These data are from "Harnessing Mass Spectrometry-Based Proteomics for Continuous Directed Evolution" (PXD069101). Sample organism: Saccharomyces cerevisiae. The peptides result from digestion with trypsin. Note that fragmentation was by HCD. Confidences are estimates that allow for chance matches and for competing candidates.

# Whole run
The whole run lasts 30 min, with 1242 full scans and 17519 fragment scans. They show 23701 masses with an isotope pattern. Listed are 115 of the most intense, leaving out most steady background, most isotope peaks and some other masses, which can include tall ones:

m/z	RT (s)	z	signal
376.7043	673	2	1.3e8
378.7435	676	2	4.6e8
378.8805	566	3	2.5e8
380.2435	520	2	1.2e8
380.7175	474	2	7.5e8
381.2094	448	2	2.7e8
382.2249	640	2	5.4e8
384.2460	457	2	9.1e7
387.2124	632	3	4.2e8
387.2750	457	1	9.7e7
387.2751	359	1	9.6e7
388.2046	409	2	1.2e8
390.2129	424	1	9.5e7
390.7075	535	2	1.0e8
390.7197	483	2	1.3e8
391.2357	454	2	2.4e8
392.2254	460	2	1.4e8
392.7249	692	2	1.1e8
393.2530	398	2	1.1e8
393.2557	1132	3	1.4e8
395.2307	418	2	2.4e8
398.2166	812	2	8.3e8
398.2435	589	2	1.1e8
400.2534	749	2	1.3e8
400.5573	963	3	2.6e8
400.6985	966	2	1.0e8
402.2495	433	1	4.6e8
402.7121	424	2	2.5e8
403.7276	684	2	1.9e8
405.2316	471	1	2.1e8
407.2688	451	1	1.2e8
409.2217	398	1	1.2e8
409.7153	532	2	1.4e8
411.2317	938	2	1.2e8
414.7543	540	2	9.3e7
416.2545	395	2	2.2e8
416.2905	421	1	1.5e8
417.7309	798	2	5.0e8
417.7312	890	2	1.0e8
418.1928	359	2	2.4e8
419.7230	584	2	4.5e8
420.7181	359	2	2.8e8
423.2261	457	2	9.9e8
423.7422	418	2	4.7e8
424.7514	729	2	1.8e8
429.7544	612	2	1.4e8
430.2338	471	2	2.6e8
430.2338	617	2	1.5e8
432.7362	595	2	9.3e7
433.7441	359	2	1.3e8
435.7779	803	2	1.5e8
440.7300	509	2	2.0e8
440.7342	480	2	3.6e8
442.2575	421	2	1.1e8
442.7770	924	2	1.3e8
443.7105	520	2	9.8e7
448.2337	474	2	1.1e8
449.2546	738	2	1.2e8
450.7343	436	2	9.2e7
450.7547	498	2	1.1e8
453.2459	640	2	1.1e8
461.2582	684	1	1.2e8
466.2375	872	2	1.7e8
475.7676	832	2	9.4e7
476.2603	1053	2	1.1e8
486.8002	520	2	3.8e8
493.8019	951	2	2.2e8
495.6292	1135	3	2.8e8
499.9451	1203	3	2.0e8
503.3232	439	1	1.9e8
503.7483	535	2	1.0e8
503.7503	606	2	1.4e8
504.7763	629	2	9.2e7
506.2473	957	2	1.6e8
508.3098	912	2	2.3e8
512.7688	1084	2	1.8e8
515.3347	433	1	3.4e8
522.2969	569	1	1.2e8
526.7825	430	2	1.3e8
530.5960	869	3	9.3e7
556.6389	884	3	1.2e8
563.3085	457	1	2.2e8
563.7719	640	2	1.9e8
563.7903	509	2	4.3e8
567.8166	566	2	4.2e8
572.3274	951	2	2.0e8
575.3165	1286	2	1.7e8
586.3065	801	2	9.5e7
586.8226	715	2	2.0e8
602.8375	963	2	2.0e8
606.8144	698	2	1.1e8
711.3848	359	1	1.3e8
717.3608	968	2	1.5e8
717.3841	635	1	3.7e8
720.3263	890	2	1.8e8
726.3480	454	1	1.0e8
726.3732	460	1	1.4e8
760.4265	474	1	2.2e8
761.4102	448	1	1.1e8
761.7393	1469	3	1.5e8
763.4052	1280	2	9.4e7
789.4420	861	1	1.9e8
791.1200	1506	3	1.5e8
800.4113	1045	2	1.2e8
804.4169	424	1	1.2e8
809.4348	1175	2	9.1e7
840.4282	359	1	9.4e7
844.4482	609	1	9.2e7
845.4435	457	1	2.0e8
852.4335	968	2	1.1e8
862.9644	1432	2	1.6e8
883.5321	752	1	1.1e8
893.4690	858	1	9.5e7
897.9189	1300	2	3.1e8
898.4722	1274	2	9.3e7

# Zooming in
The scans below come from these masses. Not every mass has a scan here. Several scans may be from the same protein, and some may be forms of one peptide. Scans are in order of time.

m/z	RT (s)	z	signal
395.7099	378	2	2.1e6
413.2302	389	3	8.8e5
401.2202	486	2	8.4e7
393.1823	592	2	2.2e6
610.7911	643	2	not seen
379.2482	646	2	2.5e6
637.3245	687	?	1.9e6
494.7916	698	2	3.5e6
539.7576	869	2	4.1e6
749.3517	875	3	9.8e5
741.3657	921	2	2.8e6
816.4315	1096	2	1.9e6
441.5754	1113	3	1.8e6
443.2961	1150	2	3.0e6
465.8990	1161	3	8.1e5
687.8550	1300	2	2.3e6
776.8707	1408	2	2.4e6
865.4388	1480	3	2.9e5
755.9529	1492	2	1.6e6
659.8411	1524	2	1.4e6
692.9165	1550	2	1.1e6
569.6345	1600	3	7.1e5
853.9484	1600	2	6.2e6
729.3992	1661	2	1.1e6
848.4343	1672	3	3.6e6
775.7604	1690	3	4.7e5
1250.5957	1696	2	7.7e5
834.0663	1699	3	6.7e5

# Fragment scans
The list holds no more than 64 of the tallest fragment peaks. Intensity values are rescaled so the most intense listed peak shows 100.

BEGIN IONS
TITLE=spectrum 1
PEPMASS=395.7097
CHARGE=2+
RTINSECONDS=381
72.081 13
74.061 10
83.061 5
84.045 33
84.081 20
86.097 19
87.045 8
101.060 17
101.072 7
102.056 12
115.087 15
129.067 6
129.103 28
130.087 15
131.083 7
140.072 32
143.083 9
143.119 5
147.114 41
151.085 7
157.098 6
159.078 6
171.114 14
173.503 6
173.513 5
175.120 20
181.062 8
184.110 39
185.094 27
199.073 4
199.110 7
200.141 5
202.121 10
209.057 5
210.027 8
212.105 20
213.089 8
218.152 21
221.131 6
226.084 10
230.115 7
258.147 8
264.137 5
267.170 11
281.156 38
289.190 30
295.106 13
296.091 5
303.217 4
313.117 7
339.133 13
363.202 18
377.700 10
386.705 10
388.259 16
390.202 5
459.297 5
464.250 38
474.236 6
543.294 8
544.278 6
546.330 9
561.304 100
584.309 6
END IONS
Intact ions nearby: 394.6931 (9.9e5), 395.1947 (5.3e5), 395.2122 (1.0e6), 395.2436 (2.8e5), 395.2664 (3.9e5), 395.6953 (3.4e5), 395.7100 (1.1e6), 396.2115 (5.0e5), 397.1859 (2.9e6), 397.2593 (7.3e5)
Fragment annotation:
74.061  T immonium
84.045  Q-NH3 immonium
101.072  a1
175.120  y1
202.121  a2
212.105  b2-H2O
213.089  b2-NH3
230.115  b2
281.156  y5(2+)
363.202  y3
386.705  prec-H2O(2+)
464.250  y4
543.294  y5-H2O
544.278  y5-NH3
561.304  y5
Top candidate: QTPTSTR [0.98]
Source protein: Protein transport protein SBH2 (SBH2, P52871)

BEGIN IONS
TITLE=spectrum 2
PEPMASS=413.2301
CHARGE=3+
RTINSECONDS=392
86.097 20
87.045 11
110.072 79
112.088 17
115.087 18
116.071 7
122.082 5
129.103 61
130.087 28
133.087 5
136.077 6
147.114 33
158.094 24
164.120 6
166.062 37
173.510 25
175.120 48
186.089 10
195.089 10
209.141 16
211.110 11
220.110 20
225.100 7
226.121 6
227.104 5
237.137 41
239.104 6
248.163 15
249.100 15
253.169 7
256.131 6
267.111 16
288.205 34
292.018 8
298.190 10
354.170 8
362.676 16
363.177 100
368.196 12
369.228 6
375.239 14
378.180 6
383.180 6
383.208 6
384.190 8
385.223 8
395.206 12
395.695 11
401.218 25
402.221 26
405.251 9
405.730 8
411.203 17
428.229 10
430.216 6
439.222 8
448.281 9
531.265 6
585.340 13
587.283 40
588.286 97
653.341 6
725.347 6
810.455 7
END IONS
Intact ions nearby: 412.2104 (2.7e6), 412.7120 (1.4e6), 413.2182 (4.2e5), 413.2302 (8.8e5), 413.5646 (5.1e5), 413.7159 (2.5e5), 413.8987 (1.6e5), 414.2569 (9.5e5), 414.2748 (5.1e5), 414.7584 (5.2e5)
Fragment annotation:
86.097  L/I immonium
110.072  H immonium
116.071  y2-NH3(2+)
129.103  y1-H2O
130.087  y1-NH3
147.114  y1
248.163  y2
405.730  y7(2+)
411.203  b4-NH3
428.229  b4
430.216  b8-H2O(2+)
439.222  b8(2+)
448.281  y4
585.340  y5
653.341  b6
810.455  y7
Top candidate: KANNPQHSITK [0.99]
Source protein: NADPH dehydrogenase 2 (OYE2, Q03558)

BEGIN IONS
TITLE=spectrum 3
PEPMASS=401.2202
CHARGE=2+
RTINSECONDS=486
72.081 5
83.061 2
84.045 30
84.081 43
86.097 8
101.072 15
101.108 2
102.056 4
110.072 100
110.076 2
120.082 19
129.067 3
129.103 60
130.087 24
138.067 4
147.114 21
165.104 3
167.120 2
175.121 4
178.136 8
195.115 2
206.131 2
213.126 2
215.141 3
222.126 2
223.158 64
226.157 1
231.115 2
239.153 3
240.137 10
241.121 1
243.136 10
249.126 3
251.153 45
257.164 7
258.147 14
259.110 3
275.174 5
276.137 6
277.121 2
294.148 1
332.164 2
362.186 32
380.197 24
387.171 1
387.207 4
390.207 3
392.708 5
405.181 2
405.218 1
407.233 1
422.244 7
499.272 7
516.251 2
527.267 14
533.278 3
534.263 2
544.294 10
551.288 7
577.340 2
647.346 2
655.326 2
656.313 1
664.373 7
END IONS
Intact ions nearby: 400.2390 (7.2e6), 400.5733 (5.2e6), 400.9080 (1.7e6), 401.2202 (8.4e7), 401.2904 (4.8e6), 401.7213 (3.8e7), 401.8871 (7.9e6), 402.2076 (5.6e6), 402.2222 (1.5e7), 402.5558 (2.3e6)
Fragment annotation:
84.045  E-H2O immonium
84.081  K-NH3 immonium
86.097  L/I immonium
101.108  K immonium
102.056  E immonium
110.072  H immonium
120.082  F immonium
129.103  y1-H2O
130.087  y1-NH3
147.114  y1
257.164  y3-H2O
258.147  y3-NH3
275.174  y3
390.207  int(FEI)
392.708  prec-NH3(2+)
499.272  a4
527.267  b4
647.346  y6-NH3
655.326  b6
664.373  y6
Top candidate: HFEIGAK [0.70]
Source protein: Intermembrane lipid transfer protein VPS13 (VPS13, Q07878), if the peptide is right

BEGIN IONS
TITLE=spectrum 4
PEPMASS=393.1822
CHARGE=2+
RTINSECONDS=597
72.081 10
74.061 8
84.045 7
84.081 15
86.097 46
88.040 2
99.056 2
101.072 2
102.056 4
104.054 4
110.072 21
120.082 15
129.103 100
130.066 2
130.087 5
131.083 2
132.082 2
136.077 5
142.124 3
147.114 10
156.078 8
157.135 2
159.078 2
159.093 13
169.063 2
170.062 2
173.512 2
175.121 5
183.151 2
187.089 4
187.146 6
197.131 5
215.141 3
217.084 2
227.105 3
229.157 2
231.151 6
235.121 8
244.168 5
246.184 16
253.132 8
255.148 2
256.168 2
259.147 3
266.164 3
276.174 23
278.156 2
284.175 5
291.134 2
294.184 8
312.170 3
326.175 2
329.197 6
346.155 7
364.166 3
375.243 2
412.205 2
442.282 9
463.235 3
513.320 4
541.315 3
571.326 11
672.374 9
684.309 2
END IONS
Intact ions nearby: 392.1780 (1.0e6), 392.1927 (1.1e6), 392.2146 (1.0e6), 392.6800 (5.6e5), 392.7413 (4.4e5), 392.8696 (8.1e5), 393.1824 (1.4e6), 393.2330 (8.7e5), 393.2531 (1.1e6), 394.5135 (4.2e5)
Fragment annotation:
74.061  a1
84.081  K-NH3 immonium
88.040  D immonium
104.054  M immonium
120.082  F immonium
129.103  y1-H2O
130.087  y1-NH3
131.083  a2
147.114  y1
159.078  b2
278.156  y2
684.309  y6
Top candidate: TGDFSMK [0.90]
Source protein: Heat shock protein homolog SSE2 (SSE2, P32590)

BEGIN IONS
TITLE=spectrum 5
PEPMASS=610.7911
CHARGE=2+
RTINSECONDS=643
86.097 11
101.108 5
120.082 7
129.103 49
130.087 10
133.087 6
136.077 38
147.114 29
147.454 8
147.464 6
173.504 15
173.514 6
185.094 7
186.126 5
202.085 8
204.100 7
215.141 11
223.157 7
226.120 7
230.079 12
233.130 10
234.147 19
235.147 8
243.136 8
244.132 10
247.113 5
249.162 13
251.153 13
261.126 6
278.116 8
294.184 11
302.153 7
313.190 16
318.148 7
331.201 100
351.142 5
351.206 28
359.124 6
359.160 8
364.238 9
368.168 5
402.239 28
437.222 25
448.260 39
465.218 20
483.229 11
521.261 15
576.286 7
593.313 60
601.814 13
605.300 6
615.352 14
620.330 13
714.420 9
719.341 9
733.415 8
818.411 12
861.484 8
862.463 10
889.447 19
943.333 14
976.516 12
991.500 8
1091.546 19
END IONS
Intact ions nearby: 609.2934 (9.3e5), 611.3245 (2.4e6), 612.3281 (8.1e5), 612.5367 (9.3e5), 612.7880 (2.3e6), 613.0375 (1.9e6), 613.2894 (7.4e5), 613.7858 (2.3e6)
Fragment annotation:
86.097  L/I immonium
101.108  K immonium
129.103  y1-H2O
130.087  y1-NH3
147.114  y1
202.085  a2
230.079  b2
244.132  y2-H2O
302.153  y6-NH3(2+)
359.124  b3
521.261  y5
620.330  y6
733.415  y7
862.463  y8
991.500  y9
Top candidate: NDEELVSTADK [0.99]
Source protein: Zuotin (ZUO1, P32527)

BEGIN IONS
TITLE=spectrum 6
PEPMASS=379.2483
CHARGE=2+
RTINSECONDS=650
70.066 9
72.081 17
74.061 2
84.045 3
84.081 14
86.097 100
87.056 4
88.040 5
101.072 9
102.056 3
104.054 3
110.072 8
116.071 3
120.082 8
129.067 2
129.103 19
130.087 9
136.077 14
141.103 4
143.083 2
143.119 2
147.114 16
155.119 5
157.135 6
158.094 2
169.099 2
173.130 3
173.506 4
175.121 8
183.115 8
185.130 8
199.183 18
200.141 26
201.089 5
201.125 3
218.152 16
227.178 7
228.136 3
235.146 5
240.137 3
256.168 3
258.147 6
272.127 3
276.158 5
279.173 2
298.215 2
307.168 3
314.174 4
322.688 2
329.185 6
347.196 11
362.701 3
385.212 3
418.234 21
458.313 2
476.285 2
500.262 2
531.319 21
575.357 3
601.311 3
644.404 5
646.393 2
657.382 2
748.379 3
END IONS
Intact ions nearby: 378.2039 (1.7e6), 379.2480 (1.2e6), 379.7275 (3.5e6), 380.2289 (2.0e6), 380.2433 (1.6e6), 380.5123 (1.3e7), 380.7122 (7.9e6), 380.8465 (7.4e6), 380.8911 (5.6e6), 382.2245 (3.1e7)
Fragment annotation:
84.045  E-H2O immonium
84.081  K-NH3 immonium
86.097  L/I immonium
102.056  E immonium
129.103  y1-H2O
130.087  y1-NH3
143.083  int(AA)
147.114  y1
157.135  int(IA-CO)
185.130  int(IA)
199.183  a2
201.089  int(AE)
227.178  b2
256.168  int(IAA)
258.147  y2-H2O
272.127  int(AAE)
276.158  y2
298.215  int(LIA)
329.185  y3-H2O
347.196  y3
385.212  int(IAAE)
418.234  y4
531.319  y5
644.404  y6
Top candidate: ILIAAEK [0.99]
Source protein: Heat shock protein homolog SSE2 (SSE2, P32590)

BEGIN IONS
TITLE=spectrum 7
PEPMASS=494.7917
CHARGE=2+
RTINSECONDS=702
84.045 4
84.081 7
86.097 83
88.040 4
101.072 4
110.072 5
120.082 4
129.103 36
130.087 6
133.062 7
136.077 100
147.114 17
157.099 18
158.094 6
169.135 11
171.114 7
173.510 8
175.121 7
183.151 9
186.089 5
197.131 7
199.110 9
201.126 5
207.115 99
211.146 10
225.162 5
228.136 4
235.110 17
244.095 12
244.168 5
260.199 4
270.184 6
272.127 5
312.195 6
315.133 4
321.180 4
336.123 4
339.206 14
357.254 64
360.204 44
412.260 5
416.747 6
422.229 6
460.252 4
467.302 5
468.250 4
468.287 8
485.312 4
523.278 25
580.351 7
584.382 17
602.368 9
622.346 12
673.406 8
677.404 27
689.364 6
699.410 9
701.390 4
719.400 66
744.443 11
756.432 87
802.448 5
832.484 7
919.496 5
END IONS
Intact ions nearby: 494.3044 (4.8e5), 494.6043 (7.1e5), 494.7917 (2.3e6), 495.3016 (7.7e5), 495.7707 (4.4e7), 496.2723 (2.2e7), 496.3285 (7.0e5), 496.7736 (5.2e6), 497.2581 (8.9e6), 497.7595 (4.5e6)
Fragment annotation:
84.081  K-NH3 immonium
86.097  L/I immonium
129.103  a2
130.087  y1-NH3
147.114  y1
157.099  b2
270.184  b3
321.180  y3
360.204  y7(2+)
416.747  y8(2+)
422.229  y4
523.278  y5
622.346  y6
701.390  y7-H2O
719.400  y7
832.484  y8
Top candidate: GVLPVTTSSK [0.99]
Source protein: NADPH-dependent alpha-keto amide reductase (YDL124W, Q07551)

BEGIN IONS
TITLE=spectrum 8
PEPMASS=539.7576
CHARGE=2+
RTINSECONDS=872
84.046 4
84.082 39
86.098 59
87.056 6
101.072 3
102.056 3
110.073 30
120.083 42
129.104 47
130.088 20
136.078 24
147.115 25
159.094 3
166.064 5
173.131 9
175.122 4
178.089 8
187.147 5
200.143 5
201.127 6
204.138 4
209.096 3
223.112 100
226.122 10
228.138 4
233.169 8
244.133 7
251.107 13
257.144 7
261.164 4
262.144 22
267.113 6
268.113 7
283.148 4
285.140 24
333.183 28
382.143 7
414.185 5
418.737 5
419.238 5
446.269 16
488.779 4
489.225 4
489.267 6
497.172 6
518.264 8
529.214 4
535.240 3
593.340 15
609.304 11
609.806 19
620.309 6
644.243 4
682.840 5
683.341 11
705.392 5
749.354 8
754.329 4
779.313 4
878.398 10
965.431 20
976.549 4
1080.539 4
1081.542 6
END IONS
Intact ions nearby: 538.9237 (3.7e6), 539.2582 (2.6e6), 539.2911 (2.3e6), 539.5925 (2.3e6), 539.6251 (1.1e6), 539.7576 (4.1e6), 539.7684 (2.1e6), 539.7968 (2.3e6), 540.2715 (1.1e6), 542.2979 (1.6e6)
Fragment annotation:
84.046  E-H2O immonium
86.098  L/I immonium
101.072  Q immonium
102.056  E immonium
159.094  W immonium
173.131  a2
175.122  y1
201.127  b2
489.267  y3
620.309  y4
749.354  y5
878.398  y6
965.431  y7
Top candidate: ISEEMWQR [0.85]
Source protein: Valine--tRNA ligase, mitochondrial (VAS1, P07806)

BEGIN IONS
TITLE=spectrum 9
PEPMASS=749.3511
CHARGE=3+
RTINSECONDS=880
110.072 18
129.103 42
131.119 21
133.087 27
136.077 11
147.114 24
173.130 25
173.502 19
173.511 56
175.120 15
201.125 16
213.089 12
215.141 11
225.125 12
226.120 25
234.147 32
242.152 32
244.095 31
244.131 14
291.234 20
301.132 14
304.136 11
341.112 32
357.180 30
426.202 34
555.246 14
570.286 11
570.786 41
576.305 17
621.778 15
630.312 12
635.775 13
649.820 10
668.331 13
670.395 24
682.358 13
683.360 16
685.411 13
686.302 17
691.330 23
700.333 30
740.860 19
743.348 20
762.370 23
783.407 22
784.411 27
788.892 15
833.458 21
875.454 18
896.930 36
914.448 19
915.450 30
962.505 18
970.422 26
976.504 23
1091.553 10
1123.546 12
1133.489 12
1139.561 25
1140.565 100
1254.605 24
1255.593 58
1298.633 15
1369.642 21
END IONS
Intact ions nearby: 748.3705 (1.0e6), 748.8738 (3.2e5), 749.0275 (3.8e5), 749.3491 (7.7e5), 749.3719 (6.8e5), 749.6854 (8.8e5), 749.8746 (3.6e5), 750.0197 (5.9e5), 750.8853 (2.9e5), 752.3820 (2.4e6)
Fragment annotation:
110.072  H immonium
136.077  Y immonium
175.120  y1
670.395  y6
740.860  y12-NH3(2+)
833.458  y7
962.505  y8
1091.553  y9
1254.605  y10
1369.642  y11
Top candidate: GYC(+57.02)HTKKDYEEYGPEIVR at M+2 [0.90]
Source protein: Actin-related protein 3 (ARP3, P47117)

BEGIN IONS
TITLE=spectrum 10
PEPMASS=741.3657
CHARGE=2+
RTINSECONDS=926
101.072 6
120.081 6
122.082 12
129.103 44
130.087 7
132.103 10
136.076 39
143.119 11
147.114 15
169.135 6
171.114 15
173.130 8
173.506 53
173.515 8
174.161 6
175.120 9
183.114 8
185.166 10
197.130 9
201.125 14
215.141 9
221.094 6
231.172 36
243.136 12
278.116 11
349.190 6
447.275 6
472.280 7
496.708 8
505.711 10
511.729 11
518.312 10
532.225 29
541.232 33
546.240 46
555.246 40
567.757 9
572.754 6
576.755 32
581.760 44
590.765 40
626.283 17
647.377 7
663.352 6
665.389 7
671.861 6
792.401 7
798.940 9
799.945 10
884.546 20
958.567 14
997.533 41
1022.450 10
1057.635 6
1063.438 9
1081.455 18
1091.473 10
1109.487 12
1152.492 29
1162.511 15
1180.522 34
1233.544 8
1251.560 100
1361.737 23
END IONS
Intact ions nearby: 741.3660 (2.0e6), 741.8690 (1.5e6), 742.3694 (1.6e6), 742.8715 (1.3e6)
Fragment annotation:
132.103  y1
143.119  int(AV-CO)
169.135  a2
171.114  int(AV)
173.130  int(TV-CO)
183.114  int(TV-H2O)
197.130  b2
201.125  int(TV)
231.172  y2
511.729  b9(2+)
546.240  b10-H2O(2+)
555.246  b10(2+)
581.760  b11-H2O(2+)
590.765  b11(2+)
626.283  b12(2+)
663.352  b6
792.401  b7
1022.450  b9
1091.473  b10-H2O
1109.487  b10
1162.511  b11-H2O
1180.522  b11
1233.544  b12-H2O
1251.560  b12
Top candidate: VPTVEHEDDSAAVI [0.99]
Source protein: ATP-dependent 6-phosphofructokinase subunit alpha (PFK1, P16861)

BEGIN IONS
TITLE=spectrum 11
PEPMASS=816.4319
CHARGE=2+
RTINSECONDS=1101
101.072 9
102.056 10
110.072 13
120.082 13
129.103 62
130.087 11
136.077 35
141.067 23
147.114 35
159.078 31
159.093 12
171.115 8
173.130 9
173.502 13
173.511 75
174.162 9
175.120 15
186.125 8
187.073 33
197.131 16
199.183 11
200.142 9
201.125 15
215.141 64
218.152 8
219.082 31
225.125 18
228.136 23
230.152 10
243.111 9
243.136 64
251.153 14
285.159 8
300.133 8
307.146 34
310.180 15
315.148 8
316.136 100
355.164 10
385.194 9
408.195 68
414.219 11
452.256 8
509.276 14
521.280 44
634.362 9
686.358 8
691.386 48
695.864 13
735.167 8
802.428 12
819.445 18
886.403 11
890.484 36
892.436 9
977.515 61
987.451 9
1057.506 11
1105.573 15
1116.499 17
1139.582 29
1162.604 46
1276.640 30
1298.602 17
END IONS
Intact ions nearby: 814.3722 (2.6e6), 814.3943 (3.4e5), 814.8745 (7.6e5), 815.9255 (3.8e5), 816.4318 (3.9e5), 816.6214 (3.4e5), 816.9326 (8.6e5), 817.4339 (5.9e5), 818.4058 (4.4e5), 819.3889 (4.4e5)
Fragment annotation:
101.072  Q immonium
102.056  a1
129.103  y1-H2O
130.087  y1-NH3
141.067  int(SA-H2O)
147.114  y1
159.078  int(SA)
171.115  int(GL)
200.142  int(LN-CO)
215.141  a2
225.125  b2-H2O
228.136  int(LN)
243.136  b2
285.159  int(LNG)
300.133  int(NGQ)
307.146  y2
408.195  y3
452.256  b4-H2O
509.276  b5-H2O
521.280  y4
634.362  y5
686.358  y13-H2O(2+)
691.386  y6
802.428  y7-NH3
819.445  y7
890.484  y8
977.515  y9
1105.573  y10
1162.604  y11
1276.640  y12
Top candidate: ELLNGQSAQGLITC(+57.02)K [0.99]
Source protein: Glycerol-3-phosphate dehydrogenase [NAD(+)] 1 (GPD1, Q00055)

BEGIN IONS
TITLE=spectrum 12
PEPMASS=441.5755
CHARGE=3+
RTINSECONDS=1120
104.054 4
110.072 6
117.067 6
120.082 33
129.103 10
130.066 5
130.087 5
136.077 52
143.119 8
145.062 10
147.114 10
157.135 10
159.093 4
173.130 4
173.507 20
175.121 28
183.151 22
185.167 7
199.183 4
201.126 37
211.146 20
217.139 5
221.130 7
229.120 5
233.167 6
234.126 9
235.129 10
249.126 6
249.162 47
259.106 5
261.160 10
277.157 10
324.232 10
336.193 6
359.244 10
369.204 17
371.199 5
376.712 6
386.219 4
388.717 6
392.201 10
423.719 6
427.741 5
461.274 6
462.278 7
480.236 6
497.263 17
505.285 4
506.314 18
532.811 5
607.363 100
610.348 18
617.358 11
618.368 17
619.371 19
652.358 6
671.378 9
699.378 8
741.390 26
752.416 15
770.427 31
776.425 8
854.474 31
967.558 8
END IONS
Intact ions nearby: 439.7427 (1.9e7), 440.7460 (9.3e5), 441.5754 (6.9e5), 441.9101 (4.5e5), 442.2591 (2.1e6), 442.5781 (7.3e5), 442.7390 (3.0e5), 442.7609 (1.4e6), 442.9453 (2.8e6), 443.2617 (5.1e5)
Fragment annotation:
104.054  M immonium
110.072  H immonium
117.067  a2
145.062  b2
175.121  y1
259.106  b3
324.232  int(PLL)
369.204  y3
371.199  y6(2+)
427.741  y7(2+)
480.236  y4-NH3
497.263  y4
532.811  y9(2+)
610.348  y5
741.390  y6
854.474  y7
967.558  y8
Top candidate: SGNPLLMLQGHR [0.99]
Source protein: General transcriptional corepressor TUP1 (TUP1, P16649)

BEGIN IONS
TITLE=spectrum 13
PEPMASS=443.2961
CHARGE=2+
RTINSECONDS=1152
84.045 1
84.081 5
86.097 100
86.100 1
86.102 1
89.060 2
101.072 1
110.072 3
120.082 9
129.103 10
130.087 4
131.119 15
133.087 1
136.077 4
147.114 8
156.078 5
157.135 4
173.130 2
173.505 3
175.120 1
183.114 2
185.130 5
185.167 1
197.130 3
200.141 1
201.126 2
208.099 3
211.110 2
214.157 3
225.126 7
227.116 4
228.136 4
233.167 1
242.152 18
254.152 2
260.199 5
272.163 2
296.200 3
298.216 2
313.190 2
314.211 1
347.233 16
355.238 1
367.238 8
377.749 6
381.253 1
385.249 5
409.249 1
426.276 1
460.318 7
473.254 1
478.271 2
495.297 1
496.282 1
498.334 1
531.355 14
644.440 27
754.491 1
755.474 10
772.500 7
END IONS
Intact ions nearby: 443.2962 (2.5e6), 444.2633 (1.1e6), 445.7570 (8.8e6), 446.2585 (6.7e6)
Fragment annotation:
84.045  Q-NH3 immonium
84.081  K-NH3 immonium
86.097  L/I immonium
101.072  Q immonium
129.103  y1-H2O
130.087  y1-NH3
147.114  y1
157.135  int(IA-CO)
173.130  int(IS-CO)
183.114  int(IS-H2O)
185.130  int(IA)
201.126  int(IS)
214.157  a2
225.126  b2-NH3
242.152  b2
254.152  int(AIS-H2O)
260.199  y2
272.163  int(AIS)
298.216  int(IAI)
313.190  int(QIA)
314.211  y6-NH3(2+)
347.233  y3
355.238  b3
377.749  y7-H2O(2+)
385.249  int(IAIS)
409.249  b4-NH3
426.276  b4
460.318  y4
531.355  y5
644.440  y6
754.491  y7-H2O
755.474  y7-NH3
772.500  y7
Top candidate: IQIAISLK [0.99]
Source protein: Imidazoleglycerol-phosphate dehydratase (HIS3, P06633)

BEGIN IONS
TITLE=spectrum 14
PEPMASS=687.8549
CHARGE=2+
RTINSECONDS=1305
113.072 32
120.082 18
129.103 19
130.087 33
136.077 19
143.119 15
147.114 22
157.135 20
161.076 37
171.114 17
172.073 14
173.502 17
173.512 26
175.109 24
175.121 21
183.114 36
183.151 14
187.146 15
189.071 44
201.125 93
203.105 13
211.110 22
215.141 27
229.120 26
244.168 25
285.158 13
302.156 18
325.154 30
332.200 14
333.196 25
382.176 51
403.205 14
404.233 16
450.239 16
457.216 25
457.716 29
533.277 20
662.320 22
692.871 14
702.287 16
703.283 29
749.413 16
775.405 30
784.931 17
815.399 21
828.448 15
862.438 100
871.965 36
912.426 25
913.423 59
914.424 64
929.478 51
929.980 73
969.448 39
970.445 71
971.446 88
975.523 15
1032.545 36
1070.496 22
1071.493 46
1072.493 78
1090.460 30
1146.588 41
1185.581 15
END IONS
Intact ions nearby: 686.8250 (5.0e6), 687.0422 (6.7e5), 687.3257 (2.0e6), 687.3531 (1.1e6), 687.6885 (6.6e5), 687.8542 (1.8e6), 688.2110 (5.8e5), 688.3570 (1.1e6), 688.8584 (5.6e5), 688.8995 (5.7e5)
Fragment annotation:
129.103  y1-H2O
130.087  y1-NH3
147.114  y1
201.125  a2
211.110  b2-H2O
229.120  b2
285.158  int(NGL)
325.154  b3-H2O
333.196  y2
382.176  b4-H2O
404.233  y3
533.277  y4
662.320  y5
775.405  y6
862.438  y7
975.523  y8
1032.545  y9
1146.588  y10
Top candidate: EVNGLSLEEAWK [0.99]
Source protein: NADPH-dependent alpha-keto amide reductase (YDL124W, Q07551)

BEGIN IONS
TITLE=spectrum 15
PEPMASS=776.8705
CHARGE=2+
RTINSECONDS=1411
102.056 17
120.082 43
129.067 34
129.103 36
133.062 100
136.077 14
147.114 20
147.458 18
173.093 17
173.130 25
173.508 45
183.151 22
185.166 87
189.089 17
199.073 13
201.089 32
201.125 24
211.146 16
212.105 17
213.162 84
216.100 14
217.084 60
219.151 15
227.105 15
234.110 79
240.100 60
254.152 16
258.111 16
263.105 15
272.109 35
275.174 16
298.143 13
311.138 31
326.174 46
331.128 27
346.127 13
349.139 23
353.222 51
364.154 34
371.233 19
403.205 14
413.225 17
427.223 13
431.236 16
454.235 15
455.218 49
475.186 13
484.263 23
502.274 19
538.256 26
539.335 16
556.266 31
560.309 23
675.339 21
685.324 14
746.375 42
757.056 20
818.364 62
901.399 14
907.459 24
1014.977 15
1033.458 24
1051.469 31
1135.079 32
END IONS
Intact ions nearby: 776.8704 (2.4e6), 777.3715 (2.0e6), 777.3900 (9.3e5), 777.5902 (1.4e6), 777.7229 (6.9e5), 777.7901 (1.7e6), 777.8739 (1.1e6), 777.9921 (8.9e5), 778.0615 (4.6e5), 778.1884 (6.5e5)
Fragment annotation:
102.056  E immonium
120.082  F immonium
133.062  y1
185.166  a2
213.162  b2
216.100  y2-H2O
217.084  y2-NH3
234.110  y2
326.174  int(PID)
331.128  y3-H2O
346.127  int(DET)
349.139  y3
364.154  int(TFD)
413.225  b4-H2O
431.236  b4
455.218  int(PIDE)
484.263  b5-H2O
502.274  b5
556.266  int(PIDET)
1033.458  y9-H2O
1051.469  y9
Top candidate: LVMSAPIDETFDTN [0.90]
Source protein: ATP-dependent 6-phosphofructokinase subunit alpha (PFK1, P16861)

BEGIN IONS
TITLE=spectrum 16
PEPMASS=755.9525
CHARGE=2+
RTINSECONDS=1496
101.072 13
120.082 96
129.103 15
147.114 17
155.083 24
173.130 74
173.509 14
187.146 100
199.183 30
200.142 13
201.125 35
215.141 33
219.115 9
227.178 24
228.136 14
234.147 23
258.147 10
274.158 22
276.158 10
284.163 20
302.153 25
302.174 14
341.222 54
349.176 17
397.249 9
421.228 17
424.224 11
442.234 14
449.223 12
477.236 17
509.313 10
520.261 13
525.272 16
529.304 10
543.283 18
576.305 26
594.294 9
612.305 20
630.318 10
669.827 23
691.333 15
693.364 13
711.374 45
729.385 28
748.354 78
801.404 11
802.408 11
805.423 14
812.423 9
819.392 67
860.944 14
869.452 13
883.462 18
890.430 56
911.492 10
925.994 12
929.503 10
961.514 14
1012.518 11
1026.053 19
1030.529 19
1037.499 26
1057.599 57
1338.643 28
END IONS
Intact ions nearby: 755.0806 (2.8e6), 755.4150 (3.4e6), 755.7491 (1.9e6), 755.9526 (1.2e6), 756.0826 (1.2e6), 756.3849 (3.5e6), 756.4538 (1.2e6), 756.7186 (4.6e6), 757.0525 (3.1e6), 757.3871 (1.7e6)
Fragment annotation:
129.103  y1-H2O
147.114  y1
199.183  a2
227.178  b2
234.147  y2
341.222  b3
529.304  y10(2+)
1057.599  y10
Top candidate: LLNLPTGVNLELSK [0.90]
Source protein: UBX domain-containing protein 4 (UBX4, P54730)

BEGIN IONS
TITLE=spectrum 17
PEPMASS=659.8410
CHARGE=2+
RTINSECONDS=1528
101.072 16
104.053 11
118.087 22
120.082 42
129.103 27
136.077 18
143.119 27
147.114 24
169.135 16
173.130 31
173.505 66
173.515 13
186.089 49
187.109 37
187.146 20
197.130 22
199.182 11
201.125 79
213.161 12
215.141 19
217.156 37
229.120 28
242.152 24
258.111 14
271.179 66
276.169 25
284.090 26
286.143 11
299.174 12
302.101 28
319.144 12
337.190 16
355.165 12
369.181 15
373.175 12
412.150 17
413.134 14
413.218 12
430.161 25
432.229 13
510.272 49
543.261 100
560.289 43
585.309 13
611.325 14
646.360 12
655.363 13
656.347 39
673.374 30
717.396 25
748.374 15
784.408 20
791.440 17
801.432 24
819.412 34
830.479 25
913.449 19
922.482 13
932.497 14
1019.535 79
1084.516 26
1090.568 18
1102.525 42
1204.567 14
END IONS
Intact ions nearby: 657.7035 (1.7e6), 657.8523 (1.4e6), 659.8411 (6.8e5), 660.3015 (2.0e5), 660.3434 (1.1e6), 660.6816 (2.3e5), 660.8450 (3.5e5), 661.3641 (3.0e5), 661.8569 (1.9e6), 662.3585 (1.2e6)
Fragment annotation:
101.072  Q immonium
120.082  F immonium
129.103  y1-H2O
136.077  Y immonium
147.114  y1
201.125  a2
229.120  b2
286.143  b3
369.181  b4-H2O
585.309  y4
748.374  y5
819.412  y6
932.497  y7
1090.568  y9
Top candidate: DLGTIAYYFQK [0.90]
Source protein: ATP-dependent 6-phosphofructokinase subunit alpha (PFK1, P16861)

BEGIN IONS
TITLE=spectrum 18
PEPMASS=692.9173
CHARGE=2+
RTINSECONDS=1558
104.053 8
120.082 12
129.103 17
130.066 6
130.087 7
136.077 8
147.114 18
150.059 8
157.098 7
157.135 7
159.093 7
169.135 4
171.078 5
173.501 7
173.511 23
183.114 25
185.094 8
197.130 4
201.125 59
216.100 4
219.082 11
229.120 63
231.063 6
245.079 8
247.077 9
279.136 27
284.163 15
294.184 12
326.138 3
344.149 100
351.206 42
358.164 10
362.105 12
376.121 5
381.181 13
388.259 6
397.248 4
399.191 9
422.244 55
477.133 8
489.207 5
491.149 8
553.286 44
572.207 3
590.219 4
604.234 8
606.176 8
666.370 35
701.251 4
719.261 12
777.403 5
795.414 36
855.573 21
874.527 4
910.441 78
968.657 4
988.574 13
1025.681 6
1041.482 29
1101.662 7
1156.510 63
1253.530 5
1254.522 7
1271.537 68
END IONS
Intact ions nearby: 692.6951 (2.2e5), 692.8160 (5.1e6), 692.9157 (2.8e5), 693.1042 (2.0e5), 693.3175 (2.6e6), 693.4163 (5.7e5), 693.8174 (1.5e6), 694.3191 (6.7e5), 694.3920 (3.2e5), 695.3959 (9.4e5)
Fragment annotation:
129.103  y1-H2O
130.087  y1-NH3
147.114  y1
388.259  y4
855.573  y9
968.657  y10
1025.681  y11
Top candidate: SGNTGIGLALIGAIK [0.65]
Source protein: Cystathionine beta-synthase (CYS4, P32582), if the peptide is right

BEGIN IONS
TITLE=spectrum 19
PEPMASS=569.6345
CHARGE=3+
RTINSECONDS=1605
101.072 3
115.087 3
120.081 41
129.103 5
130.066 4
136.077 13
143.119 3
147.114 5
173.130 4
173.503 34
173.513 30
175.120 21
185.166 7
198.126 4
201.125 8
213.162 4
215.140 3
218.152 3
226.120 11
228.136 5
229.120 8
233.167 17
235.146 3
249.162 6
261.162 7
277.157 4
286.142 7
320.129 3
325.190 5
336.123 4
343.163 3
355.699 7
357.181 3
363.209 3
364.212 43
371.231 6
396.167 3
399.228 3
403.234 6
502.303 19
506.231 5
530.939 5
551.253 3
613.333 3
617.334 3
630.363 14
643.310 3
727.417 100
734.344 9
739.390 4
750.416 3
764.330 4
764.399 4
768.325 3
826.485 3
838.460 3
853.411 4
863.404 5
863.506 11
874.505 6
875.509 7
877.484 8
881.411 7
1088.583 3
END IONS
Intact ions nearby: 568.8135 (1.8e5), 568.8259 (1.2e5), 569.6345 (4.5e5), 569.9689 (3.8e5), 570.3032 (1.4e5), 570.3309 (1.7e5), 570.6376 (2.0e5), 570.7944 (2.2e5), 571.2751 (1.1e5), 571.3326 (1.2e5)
Fragment annotation:
101.072  Q immonium
120.081  F immonium
136.077  Y immonium
175.120  y1
185.166  int(VL-CO)
198.126  int(PQ-CO)
201.125  a2
213.162  int(VL)
226.120  int(PQ)
228.136  int(QV)
229.120  b2
286.142  b3
325.190  int(VPQ)
336.123  int(GYD)
355.699  y6-NH3(2+)
357.181  int(EGIG)
364.212  y6(2+)
371.231  a4
399.228  b4
403.234  y3
502.303  y4
613.333  y5-NH3
630.363  y5
727.417  y6
734.344  b7
826.485  y7
863.404  b8-H2O
881.411  b8
1088.583  y9
Top candidate: VEGIGYDFVPQVLDR [0.99]
Source protein: Cystathionine beta-synthase (CYS4, P32582)

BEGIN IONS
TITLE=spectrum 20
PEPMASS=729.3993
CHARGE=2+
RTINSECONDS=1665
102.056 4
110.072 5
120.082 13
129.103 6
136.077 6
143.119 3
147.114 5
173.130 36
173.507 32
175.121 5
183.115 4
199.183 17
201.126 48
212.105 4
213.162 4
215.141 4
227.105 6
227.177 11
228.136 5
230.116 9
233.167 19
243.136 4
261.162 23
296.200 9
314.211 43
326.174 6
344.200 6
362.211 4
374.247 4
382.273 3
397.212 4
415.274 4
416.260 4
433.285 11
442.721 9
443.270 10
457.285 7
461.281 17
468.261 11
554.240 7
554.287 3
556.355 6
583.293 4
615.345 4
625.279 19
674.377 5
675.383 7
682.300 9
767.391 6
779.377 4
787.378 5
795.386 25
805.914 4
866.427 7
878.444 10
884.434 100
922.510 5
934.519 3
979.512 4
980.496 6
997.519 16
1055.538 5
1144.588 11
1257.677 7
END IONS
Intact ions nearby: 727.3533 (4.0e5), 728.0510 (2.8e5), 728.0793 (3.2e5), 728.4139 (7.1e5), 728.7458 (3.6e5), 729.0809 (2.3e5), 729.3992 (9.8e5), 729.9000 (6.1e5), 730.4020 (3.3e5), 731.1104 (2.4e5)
Fragment annotation:
110.072  H immonium
120.082  F immonium
173.130  a2
183.115  b2-H2O
201.126  b2
213.162  int(VL)
233.167  int(LF-CO)
261.162  int(LF)
296.200  b3-H2O
314.211  b3
374.247  int(LFL)
433.285  a4
442.721  y9(2+)
443.270  b4-H2O
461.281  b4
468.261  y5
554.240  int(PGFDH)
556.355  b5-H2O
583.293  y6
625.279  int(PGFDHA)
787.378  y8
866.427  y9-H2O
884.434  y9
979.512  y10-H2O
997.519  y10
1144.588  y11
1257.677  y12
Top candidate: TVLFLPGFDHAGIA [0.99]
Source protein: Valine--tRNA ligase, mitochondrial (VAS1, P07806)

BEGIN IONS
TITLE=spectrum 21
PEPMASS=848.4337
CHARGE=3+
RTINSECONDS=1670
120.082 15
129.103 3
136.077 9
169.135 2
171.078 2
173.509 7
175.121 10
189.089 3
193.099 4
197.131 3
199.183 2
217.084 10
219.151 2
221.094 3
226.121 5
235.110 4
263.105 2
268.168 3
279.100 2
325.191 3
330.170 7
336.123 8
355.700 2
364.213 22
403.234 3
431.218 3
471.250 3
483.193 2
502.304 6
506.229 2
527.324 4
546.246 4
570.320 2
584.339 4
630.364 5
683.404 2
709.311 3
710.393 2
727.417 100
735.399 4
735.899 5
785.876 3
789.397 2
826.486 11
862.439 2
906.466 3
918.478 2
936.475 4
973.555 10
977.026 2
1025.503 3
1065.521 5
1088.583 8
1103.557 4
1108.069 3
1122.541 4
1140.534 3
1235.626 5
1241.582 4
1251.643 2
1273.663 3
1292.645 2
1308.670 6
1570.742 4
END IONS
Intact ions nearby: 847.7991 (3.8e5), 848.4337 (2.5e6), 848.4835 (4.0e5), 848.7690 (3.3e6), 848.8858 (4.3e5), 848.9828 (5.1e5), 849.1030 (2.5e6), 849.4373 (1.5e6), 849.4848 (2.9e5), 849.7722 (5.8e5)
Compared with scan 19, this peptide measures about 836.40 Da heavier. The peaks in common include scan 19's y1, y3, y4, y5, y6, y6(2+), y7 and y9. Shifted by that mass: scan 19's b2 to 1065.521 (b9 here), b3 to 1122.541 (b10 here), b4 to 1235.626 (b11 here), b7 to 1570.742 (b14 here).
Fragment annotation:
120.082  F immonium
136.077  Y immonium
169.135  int(VP-CO)
175.121  y1
189.089  a2
193.099  int(GY-CO)
197.131  int(VP)
217.084  b2
221.094  int(GY)
226.121  int(PQ)
235.110  int(DF-CO)
263.105  int(DF)
279.100  int(DY)
325.191  int(VPQ)
330.170  b3
336.123  int(GYD)
355.700  y6-NH3(2+)
364.213  y6(2+)
403.234  y3
431.218  b4
483.193  int(GYDF)
502.304  y4
546.246  b5
630.364  y5
709.311  b6
710.393  y6-NH3
727.417  y6
785.876  b14(2+)
826.486  y7
936.475  b8
973.555  y8
1065.521  b9
1088.583  y9
1122.541  b10
1235.626  b11
1251.643  y10
1292.645  b12
1308.670  y11
1570.742  b14
Top candidate: TDITDYKVEGIGYDFVPQVLDR [0.99]
Source protein: Cystathionine beta-synthase (CYS4, P32582)

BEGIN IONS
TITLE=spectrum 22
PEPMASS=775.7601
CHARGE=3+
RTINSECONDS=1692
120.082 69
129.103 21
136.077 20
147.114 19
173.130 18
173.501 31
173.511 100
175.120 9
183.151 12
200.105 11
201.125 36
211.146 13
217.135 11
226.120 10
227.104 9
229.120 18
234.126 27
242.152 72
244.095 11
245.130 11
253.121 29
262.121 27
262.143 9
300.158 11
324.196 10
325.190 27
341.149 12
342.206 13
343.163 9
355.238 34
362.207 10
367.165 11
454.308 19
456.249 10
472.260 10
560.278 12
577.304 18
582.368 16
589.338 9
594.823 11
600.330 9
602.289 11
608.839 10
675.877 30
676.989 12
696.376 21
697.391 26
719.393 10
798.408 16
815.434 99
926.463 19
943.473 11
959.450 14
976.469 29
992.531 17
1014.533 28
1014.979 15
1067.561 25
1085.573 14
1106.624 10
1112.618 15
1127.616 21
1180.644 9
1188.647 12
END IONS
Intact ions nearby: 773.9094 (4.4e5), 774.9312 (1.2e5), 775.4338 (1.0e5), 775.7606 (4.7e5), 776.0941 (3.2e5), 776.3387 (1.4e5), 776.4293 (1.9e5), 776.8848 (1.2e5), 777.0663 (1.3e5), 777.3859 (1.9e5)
Fragment annotation:
120.082  F immonium
242.152  b2
244.095  int(GAD)
341.149  int(PEN)
343.163  int(VGAD)
355.238  b3
362.207  y3
454.308  b4
582.368  b6
589.338  y5
696.376  int(PENLNK)
697.391  b7
798.408  y7-NH3
815.434  y7
926.463  y8-NH3
1014.533  y9
1067.561  b11-H2O
1085.573  b11
1127.616  y10
1180.644  b12-H2O
Top candidate: IQIVGADPFGSILAQPENLNKT [0.99]
Source protein: Cystathionine beta-synthase (CYS4, P32582)

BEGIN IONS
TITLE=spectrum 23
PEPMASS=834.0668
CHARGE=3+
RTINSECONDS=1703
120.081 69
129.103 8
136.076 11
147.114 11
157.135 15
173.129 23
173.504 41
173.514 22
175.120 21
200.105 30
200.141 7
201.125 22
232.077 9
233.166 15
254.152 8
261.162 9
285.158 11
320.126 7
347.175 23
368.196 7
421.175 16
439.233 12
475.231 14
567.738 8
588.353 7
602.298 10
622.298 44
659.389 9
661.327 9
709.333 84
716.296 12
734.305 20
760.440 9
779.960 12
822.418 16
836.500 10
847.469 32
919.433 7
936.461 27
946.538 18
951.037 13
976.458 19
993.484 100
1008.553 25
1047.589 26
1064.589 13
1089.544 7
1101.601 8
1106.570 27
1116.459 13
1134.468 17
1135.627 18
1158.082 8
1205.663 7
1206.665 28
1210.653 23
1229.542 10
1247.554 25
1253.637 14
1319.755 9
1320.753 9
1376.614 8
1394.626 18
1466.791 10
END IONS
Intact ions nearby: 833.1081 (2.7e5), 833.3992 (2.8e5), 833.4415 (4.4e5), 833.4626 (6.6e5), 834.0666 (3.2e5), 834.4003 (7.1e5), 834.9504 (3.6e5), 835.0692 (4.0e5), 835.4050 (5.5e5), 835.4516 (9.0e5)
Fragment annotation:
120.081  F immonium
173.129  int(LS-CO)
175.120  y1
201.125  int(LS)
233.166  int(LF-CO)
261.162  int(LF)
285.158  int(LGN)
320.126  b3
421.175  b4
475.231  y4
622.298  y5
661.327  int(PSDTLF)
709.333  y6
716.296  b7-H2O
734.305  b7
822.418  y7
919.433  y8-NH3
936.461  y8
976.458  y9-NH3
993.484  y9
1089.544  y10-NH3
1106.570  y10
1116.459  b11-H2O
1134.468  b11
1229.542  b12-H2O
1247.554  b12
1253.637  y11
1376.614  b13-H2O
1394.626  b13
Top candidate: FGDTPSEPSDTLFLGNLSFNADR [0.99]
Source protein: Nuclear localization sequence-binding protein (NSR1, P27476)

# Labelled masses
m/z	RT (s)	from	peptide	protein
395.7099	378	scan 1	QTPTSTR	SBH2
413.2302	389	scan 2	KANNPQHSITK	OYE2
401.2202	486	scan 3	HFEIGAK (uncertain)	VPS13, if the peptide is right
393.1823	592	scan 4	TGDFSMK	SSE2
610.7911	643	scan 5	NDEELVSTADK	ZUO1
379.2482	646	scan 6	ILIAAEK	SSE2
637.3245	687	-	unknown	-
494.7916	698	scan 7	GVLPVTTSSK	YDL124W
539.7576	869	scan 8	ISEEMWQR	VAS1
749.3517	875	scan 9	GYC(+57.02)HTKKDYEEYGPEIVR at M+2	ARP3
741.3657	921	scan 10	VPTVEHEDDSAAVI	PFK1
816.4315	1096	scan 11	ELLNGQSAQGLITC(+57.02)K	GPD1
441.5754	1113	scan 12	SGNPLLMLQGHR	TUP1
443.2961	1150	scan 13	IQIAISLK	HIS3
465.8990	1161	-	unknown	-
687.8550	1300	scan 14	EVNGLSLEEAWK	YDL124W
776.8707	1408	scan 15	LVMSAPIDETFDTN	PFK1
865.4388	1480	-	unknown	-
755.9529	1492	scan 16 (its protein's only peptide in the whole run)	LLNLPTGVNLELSK	UBX4 (rests on one peptide)
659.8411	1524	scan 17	DLGTIAYYFQK	PFK1
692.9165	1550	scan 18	SGNTGIGLALIGAIK (uncertain)	CYS4, if the peptide is right
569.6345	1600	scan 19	VEGIGYDFVPQVLDR	CYS4
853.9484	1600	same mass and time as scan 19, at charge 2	VEGIGYDFVPQVLDR	CYS4
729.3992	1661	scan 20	TVLFLPGFDHAGIA	VAS1
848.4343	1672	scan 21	TDITDYKVEGIGYDFVPQVLDR	CYS4
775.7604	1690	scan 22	IQIVGADPFGSILAQPENLNKT	CYS4
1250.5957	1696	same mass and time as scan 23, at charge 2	FGDTPSEPSDTLFLGNLSFNADR	NSR1
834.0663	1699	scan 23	FGDTPSEPSDTLFLGNLSFNADR	NSR1

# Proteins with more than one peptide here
- Scans 4 and 6: 2 peptides of Heat shock protein homolog SSE2 (SSE2, P32590). These scans cover residues 267-273 and 436-442 of its 693 residues.
- Scans 7 and 14: 2 peptides of NADPH-dependent alpha-keto amide reductase (YDL124W, Q07551). These scans cover residues 129-140 and 252-261 of its 312 residues.
- Scans 8 and 20: 2 peptides of Valine--tRNA ligase, mitochondrial (VAS1, P07806). These scans cover residues 220-233 and 907-914 of its 1104 residues.
- Scans 10, 15 and 17: 3 peptides of ATP-dependent 6-phosphofructokinase subunit alpha (PFK1, P16861). These scans cover residues 101-114, 671-681 and 914-927 of its 987 residues.
- Scans 19, 21 and 22: 3 peptides of Cystathionine beta-synthase (CYS4, P32582). These scans cover residues 215-257 of its 507 residues. Scan 18 may belong here too.